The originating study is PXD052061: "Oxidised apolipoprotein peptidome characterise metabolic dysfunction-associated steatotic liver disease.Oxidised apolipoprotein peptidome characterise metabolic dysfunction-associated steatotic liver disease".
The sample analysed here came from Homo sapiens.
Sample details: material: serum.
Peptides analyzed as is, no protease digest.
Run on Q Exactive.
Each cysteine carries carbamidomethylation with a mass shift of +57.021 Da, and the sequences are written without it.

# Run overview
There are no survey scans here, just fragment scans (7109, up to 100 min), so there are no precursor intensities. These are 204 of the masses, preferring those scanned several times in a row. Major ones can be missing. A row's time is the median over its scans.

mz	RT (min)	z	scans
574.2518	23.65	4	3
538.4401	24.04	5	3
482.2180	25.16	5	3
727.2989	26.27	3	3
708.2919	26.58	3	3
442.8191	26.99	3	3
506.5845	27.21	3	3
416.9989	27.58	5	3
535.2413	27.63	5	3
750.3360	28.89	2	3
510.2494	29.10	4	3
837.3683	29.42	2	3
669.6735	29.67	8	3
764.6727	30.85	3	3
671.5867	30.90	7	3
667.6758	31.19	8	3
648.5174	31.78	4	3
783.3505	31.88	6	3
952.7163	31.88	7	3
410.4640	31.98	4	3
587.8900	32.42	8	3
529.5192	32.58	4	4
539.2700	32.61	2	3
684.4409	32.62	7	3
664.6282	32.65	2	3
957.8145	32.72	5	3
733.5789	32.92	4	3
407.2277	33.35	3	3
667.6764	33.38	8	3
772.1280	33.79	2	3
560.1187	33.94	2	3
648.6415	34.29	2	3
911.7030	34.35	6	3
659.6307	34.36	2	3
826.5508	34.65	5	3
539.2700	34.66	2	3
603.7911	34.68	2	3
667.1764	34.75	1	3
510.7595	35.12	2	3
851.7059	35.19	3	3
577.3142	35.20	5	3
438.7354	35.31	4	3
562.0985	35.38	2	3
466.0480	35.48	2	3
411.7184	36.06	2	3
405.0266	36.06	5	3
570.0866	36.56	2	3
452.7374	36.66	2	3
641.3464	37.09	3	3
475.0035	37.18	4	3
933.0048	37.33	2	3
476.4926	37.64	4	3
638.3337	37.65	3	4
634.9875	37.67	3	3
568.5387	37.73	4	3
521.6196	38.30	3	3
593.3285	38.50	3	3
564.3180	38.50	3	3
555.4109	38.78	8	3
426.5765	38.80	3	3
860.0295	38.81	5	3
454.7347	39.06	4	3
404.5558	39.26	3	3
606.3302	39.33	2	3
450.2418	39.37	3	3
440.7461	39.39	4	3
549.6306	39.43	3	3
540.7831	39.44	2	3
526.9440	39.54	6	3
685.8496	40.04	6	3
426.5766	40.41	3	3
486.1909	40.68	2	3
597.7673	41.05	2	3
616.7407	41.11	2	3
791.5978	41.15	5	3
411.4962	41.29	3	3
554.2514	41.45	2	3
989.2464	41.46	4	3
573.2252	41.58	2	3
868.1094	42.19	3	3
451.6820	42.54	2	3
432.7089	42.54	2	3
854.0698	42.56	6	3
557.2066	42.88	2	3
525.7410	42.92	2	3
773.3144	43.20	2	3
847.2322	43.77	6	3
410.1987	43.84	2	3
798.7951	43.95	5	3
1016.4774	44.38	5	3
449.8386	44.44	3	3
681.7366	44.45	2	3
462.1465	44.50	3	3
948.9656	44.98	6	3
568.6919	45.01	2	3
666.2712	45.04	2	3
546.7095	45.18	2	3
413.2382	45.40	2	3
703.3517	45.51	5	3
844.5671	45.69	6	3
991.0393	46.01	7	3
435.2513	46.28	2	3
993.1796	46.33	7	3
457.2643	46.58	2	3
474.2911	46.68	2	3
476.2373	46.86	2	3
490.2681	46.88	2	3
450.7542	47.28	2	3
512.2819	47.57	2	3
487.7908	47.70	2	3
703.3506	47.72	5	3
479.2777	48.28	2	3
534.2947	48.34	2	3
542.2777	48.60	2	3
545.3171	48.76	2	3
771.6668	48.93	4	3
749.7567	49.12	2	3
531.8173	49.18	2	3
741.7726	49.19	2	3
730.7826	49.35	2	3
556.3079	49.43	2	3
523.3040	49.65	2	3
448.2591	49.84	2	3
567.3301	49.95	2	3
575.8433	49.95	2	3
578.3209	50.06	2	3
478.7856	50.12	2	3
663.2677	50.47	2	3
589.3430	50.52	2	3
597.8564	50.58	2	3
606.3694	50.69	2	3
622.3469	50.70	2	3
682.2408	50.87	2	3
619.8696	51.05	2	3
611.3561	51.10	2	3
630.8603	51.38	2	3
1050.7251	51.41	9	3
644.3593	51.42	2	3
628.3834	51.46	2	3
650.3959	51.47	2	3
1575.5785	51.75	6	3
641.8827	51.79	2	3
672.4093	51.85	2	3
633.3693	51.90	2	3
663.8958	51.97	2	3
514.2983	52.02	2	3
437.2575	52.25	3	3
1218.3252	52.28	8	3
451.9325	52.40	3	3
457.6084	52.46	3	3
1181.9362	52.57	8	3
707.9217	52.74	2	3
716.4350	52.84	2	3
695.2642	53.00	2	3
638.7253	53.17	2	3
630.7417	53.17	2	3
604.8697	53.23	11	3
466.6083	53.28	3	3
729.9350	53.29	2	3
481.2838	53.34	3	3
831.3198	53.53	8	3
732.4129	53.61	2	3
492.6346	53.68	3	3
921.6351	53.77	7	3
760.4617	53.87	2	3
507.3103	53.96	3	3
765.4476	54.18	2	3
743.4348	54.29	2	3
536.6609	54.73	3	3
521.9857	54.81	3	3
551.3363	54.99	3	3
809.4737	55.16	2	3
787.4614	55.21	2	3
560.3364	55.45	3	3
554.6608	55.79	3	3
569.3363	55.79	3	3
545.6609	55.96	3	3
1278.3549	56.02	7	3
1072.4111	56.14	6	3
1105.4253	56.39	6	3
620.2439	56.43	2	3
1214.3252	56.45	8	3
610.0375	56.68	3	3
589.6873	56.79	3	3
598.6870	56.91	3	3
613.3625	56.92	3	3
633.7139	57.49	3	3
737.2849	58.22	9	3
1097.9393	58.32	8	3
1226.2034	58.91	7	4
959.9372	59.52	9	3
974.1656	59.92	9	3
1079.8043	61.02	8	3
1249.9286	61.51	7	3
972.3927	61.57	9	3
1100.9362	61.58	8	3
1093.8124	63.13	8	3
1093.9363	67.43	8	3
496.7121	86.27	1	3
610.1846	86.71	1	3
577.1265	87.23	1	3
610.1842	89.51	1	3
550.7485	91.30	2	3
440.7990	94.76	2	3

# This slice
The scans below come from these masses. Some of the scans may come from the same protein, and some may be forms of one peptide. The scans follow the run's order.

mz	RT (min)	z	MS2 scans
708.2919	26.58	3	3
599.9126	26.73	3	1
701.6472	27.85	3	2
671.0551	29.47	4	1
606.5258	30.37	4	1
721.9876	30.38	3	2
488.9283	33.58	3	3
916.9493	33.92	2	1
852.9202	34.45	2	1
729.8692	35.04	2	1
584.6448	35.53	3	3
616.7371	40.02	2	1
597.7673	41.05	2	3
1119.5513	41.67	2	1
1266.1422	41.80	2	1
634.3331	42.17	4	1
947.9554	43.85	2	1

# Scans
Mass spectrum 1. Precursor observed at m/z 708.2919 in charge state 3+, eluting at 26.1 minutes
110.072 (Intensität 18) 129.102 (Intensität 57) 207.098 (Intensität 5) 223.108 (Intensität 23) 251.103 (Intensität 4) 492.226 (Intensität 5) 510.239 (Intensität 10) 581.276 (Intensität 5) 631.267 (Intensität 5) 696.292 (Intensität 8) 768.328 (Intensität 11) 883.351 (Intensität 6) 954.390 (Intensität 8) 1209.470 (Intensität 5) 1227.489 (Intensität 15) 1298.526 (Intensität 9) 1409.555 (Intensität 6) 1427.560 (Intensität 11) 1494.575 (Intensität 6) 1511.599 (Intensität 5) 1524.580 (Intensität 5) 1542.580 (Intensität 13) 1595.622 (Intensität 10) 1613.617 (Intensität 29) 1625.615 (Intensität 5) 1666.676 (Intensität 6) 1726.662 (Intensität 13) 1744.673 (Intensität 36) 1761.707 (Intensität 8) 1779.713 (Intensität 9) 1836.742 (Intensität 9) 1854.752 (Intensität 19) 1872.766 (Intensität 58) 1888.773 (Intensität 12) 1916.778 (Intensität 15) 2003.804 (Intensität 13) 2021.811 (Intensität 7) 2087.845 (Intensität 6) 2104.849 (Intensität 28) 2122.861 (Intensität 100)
Call: SYKMADEAGSEADHEGTHST, near certain
Protein: Fibrinogen alpha chain (FGA, P02671)
Marked peaks:
m/z 110.072: immonium H
m/z 207.098: y2
m/z 223.108: y4++
m/z 251.103: b2
m/z 492.226: b4-H2O
m/z 510.239: b4
m/z 581.276: b5
m/z 631.267: y6
m/z 768.328: y7
m/z 883.351: y8
m/z 954.390: y9
m/z 1209.470: y12-H2O
m/z 1227.489: y12
m/z 1298.526: y13
m/z 1409.555: y14-H2O
m/z 1427.560: y14
m/z 1524.580: y15-H2O
m/z 1595.622: y16-H2O
m/z 1613.617: y16
m/z 1726.662: y17-H2O
m/z 1744.673: y17
m/z 1761.707: b17-H2O
m/z 1779.713: b17
m/z 1854.752: y18-H2O
m/z 1872.766: y18
m/z 1888.773: a18
m/z 1916.778: b18
m/z 2003.804: b19
m/z 2122.861: prec

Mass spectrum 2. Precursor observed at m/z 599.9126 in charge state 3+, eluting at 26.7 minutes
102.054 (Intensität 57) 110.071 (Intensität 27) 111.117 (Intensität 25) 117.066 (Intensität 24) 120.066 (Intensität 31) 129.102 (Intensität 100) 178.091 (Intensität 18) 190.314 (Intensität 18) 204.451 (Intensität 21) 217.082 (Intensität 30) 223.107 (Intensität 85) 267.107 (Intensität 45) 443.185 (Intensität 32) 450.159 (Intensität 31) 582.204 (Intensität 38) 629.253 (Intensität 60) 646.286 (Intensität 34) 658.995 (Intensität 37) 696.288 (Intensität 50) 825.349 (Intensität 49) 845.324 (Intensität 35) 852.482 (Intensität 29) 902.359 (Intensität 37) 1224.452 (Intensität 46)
Compared with scan 1, the neutral mass is about 325.14 Da lighter. Shifted by that mass: that scan's y7 to 443.185 (y4 here), y9 to 629.253 (y6 here), y12 to 902.359 (y9 here).
Call: SYKMADEAGSEADHEGT, very likely
Protein: Fibrinogen alpha chain (FGA, P02671)
Marked peaks:
m/z 102.054: y1-H2O
m/z 110.071: immonium H
m/z 120.066: y1
m/z 217.082: internal SE
m/z 223.107: a2
m/z 267.107: internal HE
m/z 443.185: y4
m/z 629.253: y6
m/z 825.349: b7
m/z 845.324: y8
m/z 902.359: y9

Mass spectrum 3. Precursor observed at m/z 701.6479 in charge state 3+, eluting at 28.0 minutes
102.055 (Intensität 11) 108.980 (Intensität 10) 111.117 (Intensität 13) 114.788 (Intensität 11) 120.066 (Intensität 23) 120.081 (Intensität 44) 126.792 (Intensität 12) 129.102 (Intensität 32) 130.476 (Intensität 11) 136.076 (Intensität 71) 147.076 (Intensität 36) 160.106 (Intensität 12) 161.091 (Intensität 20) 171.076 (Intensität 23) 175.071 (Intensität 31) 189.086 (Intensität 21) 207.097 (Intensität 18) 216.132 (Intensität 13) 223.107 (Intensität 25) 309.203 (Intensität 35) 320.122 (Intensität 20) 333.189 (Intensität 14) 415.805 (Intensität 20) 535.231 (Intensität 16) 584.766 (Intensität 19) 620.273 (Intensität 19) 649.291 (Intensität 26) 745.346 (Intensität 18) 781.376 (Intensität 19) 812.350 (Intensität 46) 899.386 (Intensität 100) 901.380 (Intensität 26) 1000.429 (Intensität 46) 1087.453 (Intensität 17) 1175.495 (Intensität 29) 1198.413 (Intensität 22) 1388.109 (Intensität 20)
Call: SSYSKQFTSSTSYNRGDST, very likely
Protein: Fibrinogen alpha chain (FGA, P02671)
Marked peaks:
m/z 102.055: y1-H2O
m/z 120.066: y1
m/z 120.081: immonium F
m/z 136.076: immonium Y
m/z 147.076: a2
m/z 175.071: b2
m/z 189.086: y2-H2O
m/z 207.097: y2
m/z 216.132: internal SK
m/z 320.122: b3-H2O
m/z 535.231: y10-H2O++
m/z 649.291: y6
m/z 812.350: y7
m/z 899.386: y8
m/z 1000.429: y9
m/z 1087.453: y10

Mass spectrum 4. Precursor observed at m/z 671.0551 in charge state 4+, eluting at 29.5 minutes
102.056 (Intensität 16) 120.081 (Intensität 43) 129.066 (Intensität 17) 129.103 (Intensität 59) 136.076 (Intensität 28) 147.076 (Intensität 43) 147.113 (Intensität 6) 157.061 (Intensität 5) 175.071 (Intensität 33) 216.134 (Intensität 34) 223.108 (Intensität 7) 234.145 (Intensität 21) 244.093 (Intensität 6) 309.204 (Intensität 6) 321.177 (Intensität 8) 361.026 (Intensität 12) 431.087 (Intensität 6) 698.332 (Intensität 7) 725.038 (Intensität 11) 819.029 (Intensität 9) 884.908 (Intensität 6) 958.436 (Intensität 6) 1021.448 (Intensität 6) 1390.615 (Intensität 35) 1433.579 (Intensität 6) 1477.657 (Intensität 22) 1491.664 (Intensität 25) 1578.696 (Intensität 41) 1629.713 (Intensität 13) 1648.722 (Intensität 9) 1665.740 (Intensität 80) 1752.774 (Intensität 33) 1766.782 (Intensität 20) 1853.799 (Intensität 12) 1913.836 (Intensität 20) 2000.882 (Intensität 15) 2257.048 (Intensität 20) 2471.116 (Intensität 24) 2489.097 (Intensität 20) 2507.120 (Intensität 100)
Relative to scan 3, the neutral mass is about 578.27 Da heavier. Shared peaks include scan 3's b2. Moved by the same mass: that scan's y1 to 698.332 (y6 here), y7 to 1390.615 (y12 here), y9 to 1578.696 (y14 here), y10 to 1665.740 (y15 here).
Call: SSSYSKQFTSSTSYNRGDSTFESK, very likely
Protein: Fibrinogen alpha chain (FGA, P02671)
Marked peaks:
m/z 102.056: immonium E
m/z 120.081: immonium F
m/z 129.103: y1-H2O
m/z 136.076: immonium Y
m/z 147.076: a2
m/z 147.113: y1
m/z 157.061: b2-H2O
m/z 175.071: b2
m/z 216.134: y2-H2O
m/z 234.145: y2
m/z 244.093: b3-H2O
m/z 698.332: y6
m/z 1021.448: y18++
m/z 1390.615: y12
m/z 1491.664: y13
m/z 1578.696: y14
m/z 1648.722: y15-NH3
m/z 1665.740: y15
m/z 1766.782: y16
m/z 1913.836: y17
m/z 2257.048: y20
m/z 2489.097: y22-H2O
m/z 2507.120: y22

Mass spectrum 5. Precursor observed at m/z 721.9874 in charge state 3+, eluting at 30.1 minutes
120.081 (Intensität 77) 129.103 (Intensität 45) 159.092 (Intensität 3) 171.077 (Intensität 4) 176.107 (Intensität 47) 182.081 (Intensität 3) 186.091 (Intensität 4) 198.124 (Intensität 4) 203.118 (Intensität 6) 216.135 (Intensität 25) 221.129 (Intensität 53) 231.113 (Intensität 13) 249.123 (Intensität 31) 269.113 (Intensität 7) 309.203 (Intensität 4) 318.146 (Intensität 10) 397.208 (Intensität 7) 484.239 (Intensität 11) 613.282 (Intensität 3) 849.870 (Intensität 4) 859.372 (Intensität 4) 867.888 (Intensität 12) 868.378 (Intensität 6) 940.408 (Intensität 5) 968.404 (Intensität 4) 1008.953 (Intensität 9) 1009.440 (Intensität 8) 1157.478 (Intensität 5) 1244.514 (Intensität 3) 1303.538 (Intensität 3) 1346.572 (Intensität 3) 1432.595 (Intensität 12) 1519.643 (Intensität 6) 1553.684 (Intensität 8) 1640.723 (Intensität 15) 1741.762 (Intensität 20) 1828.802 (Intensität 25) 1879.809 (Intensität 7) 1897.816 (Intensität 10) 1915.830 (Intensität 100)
Call: FTSSTSYNRGDSTFESKSY, near certain
Protein: Fibrinogen alpha chain (FGA, P02671)
Marked peaks:
m/z 120.081: immonium F
m/z 182.081: y1
m/z 198.124: internal SK-H2O
m/z 216.135: internal SK
m/z 221.129: a2
m/z 231.113: b2-H2O
m/z 249.123: b2
m/z 269.113: y2
m/z 318.146: b3-H2O
m/z 397.208: y3
m/z 484.239: y4
m/z 613.282: y5
m/z 1008.953: y18++
m/z 1553.684: y13
m/z 1640.723: y14
m/z 1741.762: y15
m/z 1828.802: y16
m/z 1897.816: y17-H2O
m/z 1915.830: y17

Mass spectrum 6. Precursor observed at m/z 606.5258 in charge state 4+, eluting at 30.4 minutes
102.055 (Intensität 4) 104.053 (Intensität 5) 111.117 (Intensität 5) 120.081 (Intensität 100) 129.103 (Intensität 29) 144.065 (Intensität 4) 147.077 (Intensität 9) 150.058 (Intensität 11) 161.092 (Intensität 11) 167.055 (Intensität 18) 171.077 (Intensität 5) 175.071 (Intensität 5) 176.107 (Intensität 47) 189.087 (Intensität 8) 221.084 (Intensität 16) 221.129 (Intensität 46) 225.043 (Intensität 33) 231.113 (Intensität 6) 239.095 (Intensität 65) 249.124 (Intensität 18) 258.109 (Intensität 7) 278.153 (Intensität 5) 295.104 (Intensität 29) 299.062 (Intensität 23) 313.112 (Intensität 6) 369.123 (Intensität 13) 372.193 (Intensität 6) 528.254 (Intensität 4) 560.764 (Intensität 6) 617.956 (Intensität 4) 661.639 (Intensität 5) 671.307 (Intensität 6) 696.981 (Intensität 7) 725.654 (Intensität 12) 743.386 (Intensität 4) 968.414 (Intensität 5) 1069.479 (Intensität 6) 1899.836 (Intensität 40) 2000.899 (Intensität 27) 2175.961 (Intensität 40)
Against scan 5, the neutral mass is about 259.13 Da heavier. Shared peaks include scan 5's b2. Shifted by that mass: that scan's y2 to 528.254 (y4 here), y4 to 743.386 (y6 here), y14 to 1899.836 (y16 here), y15 to 2000.899 (y17 here).
Call: FTSSTSYNRGDSTFESKSYKM, very likely
Protein: Fibrinogen alpha chain (FGA, P02671)
Marked peaks:
m/z 102.055: immonium E
m/z 104.053: immonium M
m/z 120.081: immonium F
m/z 147.077: internal SS-CO
m/z 150.058: y1
m/z 161.092: internal TS-CO
m/z 171.077: internal TS-H2O
m/z 175.071: internal SS
m/z 189.087: internal TS
m/z 221.129: a2
m/z 231.113: b2-H2O
m/z 249.124: b2
m/z 278.153: y2
m/z 372.193: y6++
m/z 528.254: y4
m/z 560.764: y9++
m/z 661.639: b18+++
m/z 725.654: y19+++
m/z 743.386: y6
m/z 1899.836: y16
m/z 2000.899: y17

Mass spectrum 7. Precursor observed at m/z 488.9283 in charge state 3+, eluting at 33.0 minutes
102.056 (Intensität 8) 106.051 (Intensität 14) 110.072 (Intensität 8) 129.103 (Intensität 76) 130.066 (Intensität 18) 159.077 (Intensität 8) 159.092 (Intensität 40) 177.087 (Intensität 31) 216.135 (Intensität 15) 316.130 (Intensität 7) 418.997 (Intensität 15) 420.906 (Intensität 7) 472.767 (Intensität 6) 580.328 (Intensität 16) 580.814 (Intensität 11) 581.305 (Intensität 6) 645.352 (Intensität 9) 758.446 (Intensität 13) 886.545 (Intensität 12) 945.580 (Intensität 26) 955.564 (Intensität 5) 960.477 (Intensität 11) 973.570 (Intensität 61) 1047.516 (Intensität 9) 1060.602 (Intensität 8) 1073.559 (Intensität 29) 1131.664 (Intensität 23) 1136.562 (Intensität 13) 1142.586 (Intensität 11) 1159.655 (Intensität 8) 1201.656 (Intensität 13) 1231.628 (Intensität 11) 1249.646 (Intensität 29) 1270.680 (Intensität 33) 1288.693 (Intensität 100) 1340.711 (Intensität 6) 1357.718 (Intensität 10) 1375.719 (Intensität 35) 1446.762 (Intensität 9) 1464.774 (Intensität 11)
Call: SKITHRIHWESA, near certain
Protein: Complement C3 (C3, P01024)
Marked peaks:
m/z 102.056: immonium E
m/z 110.072: immonium H
m/z 159.077: y2-H2O
m/z 159.092: immonium W
m/z 177.087: y2
m/z 216.135: b2
m/z 316.130: internal WE
m/z 580.328: b9++
m/z 945.580: a8
m/z 955.564: b8-H2O
m/z 973.570: b8
m/z 1136.562: y9
m/z 1159.655: b9
m/z 1231.628: y10-H2O
m/z 1249.646: y10
m/z 1270.680: b10-H2O
m/z 1288.693: b10
m/z 1357.718: b11-H2O
m/z 1375.719: b11
m/z 1464.774: prec

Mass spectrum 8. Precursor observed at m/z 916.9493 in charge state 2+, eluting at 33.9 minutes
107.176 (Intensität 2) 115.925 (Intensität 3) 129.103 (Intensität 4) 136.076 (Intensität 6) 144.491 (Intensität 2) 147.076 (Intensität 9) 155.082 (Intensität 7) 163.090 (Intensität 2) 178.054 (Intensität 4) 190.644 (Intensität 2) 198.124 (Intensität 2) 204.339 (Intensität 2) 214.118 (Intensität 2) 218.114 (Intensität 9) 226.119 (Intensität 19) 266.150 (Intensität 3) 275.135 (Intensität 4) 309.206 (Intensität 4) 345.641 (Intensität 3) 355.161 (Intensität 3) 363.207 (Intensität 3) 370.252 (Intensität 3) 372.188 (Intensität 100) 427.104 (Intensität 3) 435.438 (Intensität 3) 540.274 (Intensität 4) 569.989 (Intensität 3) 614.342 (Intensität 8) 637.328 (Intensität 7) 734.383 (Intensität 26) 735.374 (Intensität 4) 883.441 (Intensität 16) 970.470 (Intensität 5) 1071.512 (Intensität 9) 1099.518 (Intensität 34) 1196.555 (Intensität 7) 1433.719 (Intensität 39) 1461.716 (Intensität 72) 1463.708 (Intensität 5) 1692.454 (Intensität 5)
Call: VNPFRPGDSEPPPAPGAQ, near certain
Protein: Zyxin (ZYX, Q15942)
Marked peaks:
m/z 147.076: y1
m/z 155.082: internal PG
m/z 214.118: b2
m/z 218.114: y2
m/z 226.119: internal APG
m/z 266.150: internal PPA
m/z 275.135: y3
m/z 355.161: y4-NH3
m/z 372.188: y4
m/z 540.274: y6
m/z 614.342: b5
m/z 637.328: y7
m/z 734.383: y8
m/z 883.441: b8
m/z 970.470: b9
m/z 1099.518: b10
m/z 1433.719: a14
m/z 1461.716: b14

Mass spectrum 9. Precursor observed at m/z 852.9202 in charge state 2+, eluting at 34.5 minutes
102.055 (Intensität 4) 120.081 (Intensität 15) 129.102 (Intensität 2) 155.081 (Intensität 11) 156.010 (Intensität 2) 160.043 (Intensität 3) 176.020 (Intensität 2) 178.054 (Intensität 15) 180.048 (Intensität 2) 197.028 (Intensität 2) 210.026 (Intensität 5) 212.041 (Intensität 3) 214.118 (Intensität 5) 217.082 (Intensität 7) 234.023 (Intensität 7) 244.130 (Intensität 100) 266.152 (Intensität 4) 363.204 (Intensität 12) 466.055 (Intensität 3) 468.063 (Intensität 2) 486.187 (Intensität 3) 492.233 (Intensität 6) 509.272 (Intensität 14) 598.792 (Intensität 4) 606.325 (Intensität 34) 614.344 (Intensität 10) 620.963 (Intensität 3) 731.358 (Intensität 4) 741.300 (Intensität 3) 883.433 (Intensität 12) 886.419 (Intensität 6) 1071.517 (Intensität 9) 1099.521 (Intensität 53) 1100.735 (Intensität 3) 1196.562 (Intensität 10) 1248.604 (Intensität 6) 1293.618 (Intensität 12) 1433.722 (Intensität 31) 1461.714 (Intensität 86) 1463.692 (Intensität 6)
Relative to scan 8, the neutral mass is about 128.06 Da lighter. Recurring here: that scan's b2, b5, b8, b10 and b14. Moved by the same mass: that scan's y4 to 244.130 (y3 here), y7 to 509.272 (y6 here), y8 to 606.325 (y7 here).
Call: VNPFRPGDSEPPPAPGA, very likely
Protein: Zyxin (ZYX, Q15942)
Marked peaks:
m/z 102.055: immonium E
m/z 120.081: immonium F
m/z 155.081: internal PG
m/z 214.118: b2
m/z 217.082: internal SE
m/z 244.130: y3
m/z 266.152: internal PPA
m/z 363.204: internal PPPA
m/z 486.187: internal PGDSE
m/z 509.272: y6
m/z 598.792: b11++
m/z 606.325: y7
m/z 614.344: b5
m/z 731.358: b14++
m/z 883.433: b8
m/z 1071.517: a10
m/z 1099.521: b10
m/z 1196.562: b11
m/z 1293.618: b12
m/z 1433.722: a14
m/z 1461.714: b14

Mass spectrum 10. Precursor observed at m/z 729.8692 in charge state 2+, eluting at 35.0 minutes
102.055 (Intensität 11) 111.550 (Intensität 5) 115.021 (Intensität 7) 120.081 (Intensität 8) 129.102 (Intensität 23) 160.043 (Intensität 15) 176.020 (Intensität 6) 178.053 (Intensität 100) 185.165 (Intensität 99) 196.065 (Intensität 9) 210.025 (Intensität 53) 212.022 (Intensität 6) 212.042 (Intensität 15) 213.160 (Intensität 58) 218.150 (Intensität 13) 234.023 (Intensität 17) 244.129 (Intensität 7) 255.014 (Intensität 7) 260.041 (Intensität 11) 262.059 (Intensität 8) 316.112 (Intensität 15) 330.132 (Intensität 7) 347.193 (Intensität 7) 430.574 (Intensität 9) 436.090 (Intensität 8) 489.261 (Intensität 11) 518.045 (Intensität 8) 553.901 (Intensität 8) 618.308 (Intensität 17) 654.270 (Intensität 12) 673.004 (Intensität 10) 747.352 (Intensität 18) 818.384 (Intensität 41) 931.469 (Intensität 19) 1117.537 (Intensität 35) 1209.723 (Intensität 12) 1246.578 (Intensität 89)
Call: LVEGEIAEEAAEKA, near certain
Protein: Caveolae-associated protein 2 (CAVIN2, O95810)
Marked peaks:
m/z 102.055: immonium E
m/z 185.165: a2
m/z 213.160: b2
m/z 218.150: y2
m/z 316.112: internal EGE
m/z 347.193: y3
m/z 489.261: y5
m/z 618.308: y6
m/z 747.352: y7
m/z 818.384: y8
m/z 931.469: y9
m/z 1117.537: y11
m/z 1246.578: y12

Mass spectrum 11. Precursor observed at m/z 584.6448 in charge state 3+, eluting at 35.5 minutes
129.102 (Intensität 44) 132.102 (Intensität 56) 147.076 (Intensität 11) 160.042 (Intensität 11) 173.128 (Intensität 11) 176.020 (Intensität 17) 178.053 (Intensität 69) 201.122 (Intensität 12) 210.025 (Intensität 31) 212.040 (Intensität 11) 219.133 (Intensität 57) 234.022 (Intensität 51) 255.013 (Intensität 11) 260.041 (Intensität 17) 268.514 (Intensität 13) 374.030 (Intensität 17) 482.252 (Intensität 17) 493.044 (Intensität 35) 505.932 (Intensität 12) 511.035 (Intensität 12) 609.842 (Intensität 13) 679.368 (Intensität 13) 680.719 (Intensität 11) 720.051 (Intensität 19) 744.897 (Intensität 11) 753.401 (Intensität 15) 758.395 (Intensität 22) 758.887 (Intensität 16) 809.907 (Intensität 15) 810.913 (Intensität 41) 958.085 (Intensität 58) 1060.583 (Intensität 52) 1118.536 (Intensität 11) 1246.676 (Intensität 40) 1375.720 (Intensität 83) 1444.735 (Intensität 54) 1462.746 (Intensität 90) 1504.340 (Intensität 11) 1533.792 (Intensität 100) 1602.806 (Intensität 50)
Call: SSKITHRIHWESASL, very likely
Protein: Complement C3 (C3, P01024)
Marked peaks:
m/z 132.102: y1
m/z 147.076: a2
m/z 201.122: y2-H2O
m/z 219.133: y2
m/z 758.395: b13-H2O++
m/z 758.887: b13-NH3++
m/z 810.913: b14++
m/z 1246.676: b10
m/z 1375.720: b11
m/z 1444.735: b12-H2O
m/z 1462.746: b12
m/z 1533.792: b13
m/z 1602.806: b14-H2O

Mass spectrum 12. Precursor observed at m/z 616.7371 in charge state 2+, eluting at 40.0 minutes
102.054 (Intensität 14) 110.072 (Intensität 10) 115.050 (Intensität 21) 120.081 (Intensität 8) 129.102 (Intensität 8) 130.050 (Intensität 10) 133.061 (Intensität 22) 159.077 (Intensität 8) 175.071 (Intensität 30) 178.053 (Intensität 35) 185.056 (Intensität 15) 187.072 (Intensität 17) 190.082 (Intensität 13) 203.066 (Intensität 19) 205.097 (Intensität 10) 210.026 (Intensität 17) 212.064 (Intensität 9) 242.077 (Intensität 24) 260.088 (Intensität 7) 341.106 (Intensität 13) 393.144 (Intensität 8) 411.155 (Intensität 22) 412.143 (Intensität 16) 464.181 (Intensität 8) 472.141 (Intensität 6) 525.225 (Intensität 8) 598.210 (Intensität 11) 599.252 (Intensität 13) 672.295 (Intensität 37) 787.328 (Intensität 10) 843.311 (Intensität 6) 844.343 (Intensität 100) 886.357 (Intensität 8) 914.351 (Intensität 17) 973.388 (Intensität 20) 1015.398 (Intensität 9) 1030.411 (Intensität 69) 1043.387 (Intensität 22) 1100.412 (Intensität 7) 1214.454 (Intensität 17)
Call: SDGEEGGGEPGAGGG, very likely
Protein: La-related protein 1 (LARP1, Q6PKG0)
Marked peaks:
m/z 102.054: immonium E
m/z 115.050: y2-H2O
m/z 133.061: y2
m/z 159.077: internal GE-CO
m/z 175.071: a2
m/z 185.056: b2-H2O
m/z 187.072: internal GE
m/z 190.082: y3
m/z 203.066: b2
m/z 242.077: b3-H2O
m/z 260.088: b3
m/z 844.343: y11
m/z 973.388: y12
m/z 1015.398: a12
m/z 1030.411: y13
m/z 1043.387: b12
m/z 1100.412: b13

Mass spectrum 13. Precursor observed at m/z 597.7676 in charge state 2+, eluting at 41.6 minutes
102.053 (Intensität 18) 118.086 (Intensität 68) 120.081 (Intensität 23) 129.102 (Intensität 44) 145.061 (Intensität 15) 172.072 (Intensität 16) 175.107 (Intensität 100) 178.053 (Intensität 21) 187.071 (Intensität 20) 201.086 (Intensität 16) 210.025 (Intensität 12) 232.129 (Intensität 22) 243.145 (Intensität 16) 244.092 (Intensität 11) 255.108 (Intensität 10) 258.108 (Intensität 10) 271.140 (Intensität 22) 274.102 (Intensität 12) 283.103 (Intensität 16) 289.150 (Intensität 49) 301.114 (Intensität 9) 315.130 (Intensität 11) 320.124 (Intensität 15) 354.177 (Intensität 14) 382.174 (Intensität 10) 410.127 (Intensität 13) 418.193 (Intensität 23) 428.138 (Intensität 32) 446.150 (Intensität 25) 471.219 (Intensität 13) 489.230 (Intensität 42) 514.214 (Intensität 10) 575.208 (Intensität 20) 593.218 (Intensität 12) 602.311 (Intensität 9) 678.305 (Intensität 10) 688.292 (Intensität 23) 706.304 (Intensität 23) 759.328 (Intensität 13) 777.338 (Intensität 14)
Call: SGEGDFLAEGGGV, near certain
Protein: Fibrinogen alpha chain (FGA, P02671)
Marked peaks:
m/z 102.053: immonium E
m/z 118.086: y1
m/z 120.081: immonium F
m/z 145.061: b2
m/z 172.072: internal GGG
m/z 175.107: y2
m/z 187.071: internal GE
m/z 201.086: internal AE
m/z 232.129: y3
m/z 244.092: internal GEG
m/z 258.108: internal AEG
m/z 271.140: y4-H2O
m/z 274.102: b3
m/z 289.150: y4
m/z 301.114: internal EGGG
m/z 315.130: internal AEGG
m/z 320.124: internal GDF
m/z 418.193: y5
m/z 428.138: b5-H2O
m/z 446.150: b5
m/z 471.219: y6-H2O
m/z 489.230: y6
m/z 575.208: b6-H2O
m/z 593.218: b6
m/z 602.311: y7
m/z 678.305: a7
m/z 688.292: b7-H2O
m/z 706.304: b7
m/z 759.328: b8-H2O
m/z 777.338: b8

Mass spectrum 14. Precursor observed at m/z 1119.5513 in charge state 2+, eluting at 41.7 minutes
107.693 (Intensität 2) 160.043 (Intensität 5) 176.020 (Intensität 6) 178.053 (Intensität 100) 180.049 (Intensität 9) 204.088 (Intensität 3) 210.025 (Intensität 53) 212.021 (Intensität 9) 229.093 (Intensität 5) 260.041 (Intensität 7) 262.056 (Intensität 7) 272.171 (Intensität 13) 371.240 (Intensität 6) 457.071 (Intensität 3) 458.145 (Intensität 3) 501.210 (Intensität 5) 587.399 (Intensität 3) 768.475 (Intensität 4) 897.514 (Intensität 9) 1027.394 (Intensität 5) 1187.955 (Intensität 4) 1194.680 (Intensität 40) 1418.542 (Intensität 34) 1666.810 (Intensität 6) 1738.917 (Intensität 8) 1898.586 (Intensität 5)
Call: NNSNAAEDDLPTVELQGVVPR, very likely
Protein: Coagulation factor XIII A chain (F13A1, P00488)
Marked peaks:
m/z 229.093: b2
m/z 272.171: y2
m/z 371.240: y3
m/z 501.210: b5
m/z 768.475: y7
m/z 897.514: y8
m/z 1027.394: b10-NH3
m/z 1194.680: y11

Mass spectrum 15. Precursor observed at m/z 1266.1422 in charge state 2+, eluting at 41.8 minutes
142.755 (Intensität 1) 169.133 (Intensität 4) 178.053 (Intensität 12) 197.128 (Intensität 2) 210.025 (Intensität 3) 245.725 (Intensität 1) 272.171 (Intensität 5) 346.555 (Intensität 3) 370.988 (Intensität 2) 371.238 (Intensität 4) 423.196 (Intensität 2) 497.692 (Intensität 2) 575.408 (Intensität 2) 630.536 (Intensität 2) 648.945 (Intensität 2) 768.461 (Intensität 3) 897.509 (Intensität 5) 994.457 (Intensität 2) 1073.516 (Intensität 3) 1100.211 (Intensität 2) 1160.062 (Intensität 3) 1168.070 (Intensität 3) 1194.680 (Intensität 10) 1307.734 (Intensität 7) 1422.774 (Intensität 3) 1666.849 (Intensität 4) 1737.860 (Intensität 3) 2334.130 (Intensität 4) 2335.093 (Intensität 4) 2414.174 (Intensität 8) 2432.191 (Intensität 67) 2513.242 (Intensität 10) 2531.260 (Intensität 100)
Compared with scan 14, this peptide measures about 293.18 Da heavier. Shared peaks include that scan's y2, y3, y7, y8 and y11.
Call: VPPNNSNAAEDDLPTVELQGVVPR, very likely
Protein: Coagulation factor XIII A chain (F13A1, P00488)
Marked peaks:
m/z 169.133: a2
m/z 197.128: b2
m/z 272.171: y2
m/z 371.238: y3
m/z 423.196: internal PPNN
m/z 768.461: y7
m/z 897.509: y8
m/z 994.457: b10
m/z 1168.070: y22++
m/z 1194.680: y11
m/z 1422.774: y13
m/z 1666.849: y15
m/z 2414.174: y23-H2O
m/z 2432.191: y23
m/z 2531.260: prec

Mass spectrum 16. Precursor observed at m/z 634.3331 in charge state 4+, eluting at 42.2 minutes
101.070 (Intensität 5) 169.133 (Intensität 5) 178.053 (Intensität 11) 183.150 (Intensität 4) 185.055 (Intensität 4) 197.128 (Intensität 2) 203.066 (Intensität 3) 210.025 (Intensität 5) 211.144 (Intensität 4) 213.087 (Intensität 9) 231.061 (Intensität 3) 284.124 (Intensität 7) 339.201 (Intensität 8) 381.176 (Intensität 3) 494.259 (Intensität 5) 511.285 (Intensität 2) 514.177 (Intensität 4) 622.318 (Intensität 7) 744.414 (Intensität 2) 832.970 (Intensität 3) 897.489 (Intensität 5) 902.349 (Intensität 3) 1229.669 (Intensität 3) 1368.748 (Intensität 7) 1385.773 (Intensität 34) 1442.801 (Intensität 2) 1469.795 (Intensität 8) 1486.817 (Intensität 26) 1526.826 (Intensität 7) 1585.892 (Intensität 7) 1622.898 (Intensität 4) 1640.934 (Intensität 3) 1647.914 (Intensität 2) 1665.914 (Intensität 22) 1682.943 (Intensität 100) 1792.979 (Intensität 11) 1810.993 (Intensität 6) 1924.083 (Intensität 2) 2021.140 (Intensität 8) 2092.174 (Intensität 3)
Call: DDPDAPLQPVTPLQLFEGRRNR, very likely
Protein: Complement C4-A (C4A, P0C0L4) (or a close relative)
Marked peaks:
m/z 101.070: immonium Q
m/z 169.133: internal PV-CO
m/z 183.150: internal PL-CO
m/z 197.128: internal PV
m/z 203.066: a2
m/z 211.144: internal PL
m/z 213.087: internal DP
m/z 231.061: b2
m/z 284.124: internal PDA
m/z 339.201: internal PLQ
m/z 381.176: internal PDAP
m/z 494.259: internal PDAPL
m/z 514.177: b5
m/z 622.318: internal PDAPLQ
m/z 832.970: y14-H2O++
m/z 897.489: y15-NH3++
m/z 1368.748: y11-NH3
m/z 1385.773: y11
m/z 1469.795: y12-NH3
m/z 1486.817: y12
m/z 1585.892: y13
m/z 1665.914: y14-NH3
m/z 1682.943: y14
m/z 1792.979: y15-H2O
m/z 1810.993: y15
m/z 1924.083: y16
m/z 2021.140: y17
m/z 2092.174: y18

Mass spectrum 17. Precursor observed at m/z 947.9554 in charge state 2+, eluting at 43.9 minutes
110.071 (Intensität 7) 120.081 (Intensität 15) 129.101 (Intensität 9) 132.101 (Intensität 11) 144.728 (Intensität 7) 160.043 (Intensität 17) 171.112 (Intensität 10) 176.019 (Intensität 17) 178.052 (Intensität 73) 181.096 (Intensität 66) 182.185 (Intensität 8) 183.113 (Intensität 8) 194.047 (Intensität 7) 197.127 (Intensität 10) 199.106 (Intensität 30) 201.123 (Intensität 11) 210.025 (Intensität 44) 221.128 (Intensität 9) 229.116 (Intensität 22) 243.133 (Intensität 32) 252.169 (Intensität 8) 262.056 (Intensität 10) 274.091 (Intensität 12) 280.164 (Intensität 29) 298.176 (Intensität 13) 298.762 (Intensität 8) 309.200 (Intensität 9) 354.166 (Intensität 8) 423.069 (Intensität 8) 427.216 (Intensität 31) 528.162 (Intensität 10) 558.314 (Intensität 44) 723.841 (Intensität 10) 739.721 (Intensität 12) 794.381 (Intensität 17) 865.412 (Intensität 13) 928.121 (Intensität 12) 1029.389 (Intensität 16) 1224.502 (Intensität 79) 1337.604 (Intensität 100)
Call: VPPNNSNAAEDDLPTVEL, very likely
Protein: Coagulation factor XIII A chain (F13A1, P00488)
Marked peaks:
m/z 132.101: y1
m/z 197.127: b2
m/z 243.133: y2-H2O
m/z 280.164: internal PTV-H2O
m/z 298.176: internal PTV
m/z 427.216: internal DLPT
m/z 558.314: y5
m/z 794.381: b8
m/z 865.412: b9
m/z 1224.502: b12
m/z 1337.604: b13

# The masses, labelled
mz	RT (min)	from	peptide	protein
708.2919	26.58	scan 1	SYKMADEAGSEADHEGTHST	FGA
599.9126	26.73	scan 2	SYKMADEAGSEADHEGT	FGA
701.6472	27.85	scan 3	SSYSKQFTSSTSYNRGDST	FGA
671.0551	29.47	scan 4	SSSYSKQFTSSTSYNRGDSTFESK	FGA
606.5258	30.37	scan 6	FTSSTSYNRGDSTFESKSYKM	FGA
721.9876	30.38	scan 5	FTSSTSYNRGDSTFESKSY	FGA
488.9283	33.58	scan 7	SKITHRIHWESA	C3
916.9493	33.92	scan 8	VNPFRPGDSEPPPAPGAQ	ZYX
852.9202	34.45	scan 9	VNPFRPGDSEPPPAPGA	ZYX
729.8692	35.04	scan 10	LVEGEIAEEAAEKA	CAVIN2
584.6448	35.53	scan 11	SSKITHRIHWESASL	C3
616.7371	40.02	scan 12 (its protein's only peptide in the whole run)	SDGEEGGGEPGAGGG	LARP1 (rests on one peptide)
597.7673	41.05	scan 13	SGEGDFLAEGGGV	FGA
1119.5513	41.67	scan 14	NNSNAAEDDLPTVELQGVVPR	F13A1
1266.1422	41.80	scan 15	VPPNNSNAAEDDLPTVELQGVVPR	F13A1
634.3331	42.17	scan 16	DDPDAPLQPVTPLQLFEGRRNR	C4A (or a close relative)
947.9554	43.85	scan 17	VPPNNSNAAEDDLPTVEL	F13A1

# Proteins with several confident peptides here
- Scans 1, 2, 3, 4, 5, 6 and 13: 7 peptides of Fibrinogen alpha chain (FGA, P02671). These scans cover residues 22-34 and 576-619 of its 866 residues.
- Scans 7 and 11: 2 peptides of Complement C3 (C3, P01024). These scans cover residues 1304-1318 of its 1663 residues.
- Scans 8 and 9: 2 peptides of Zyxin (ZYX, Q15942). These scans cover residues 36-53 of its 572 residues.
- Scans 14, 15 and 17: 3 peptides of Coagulation factor XIII A chain (F13A1, P00488). These scans cover residues 15-38 of its 732 residues.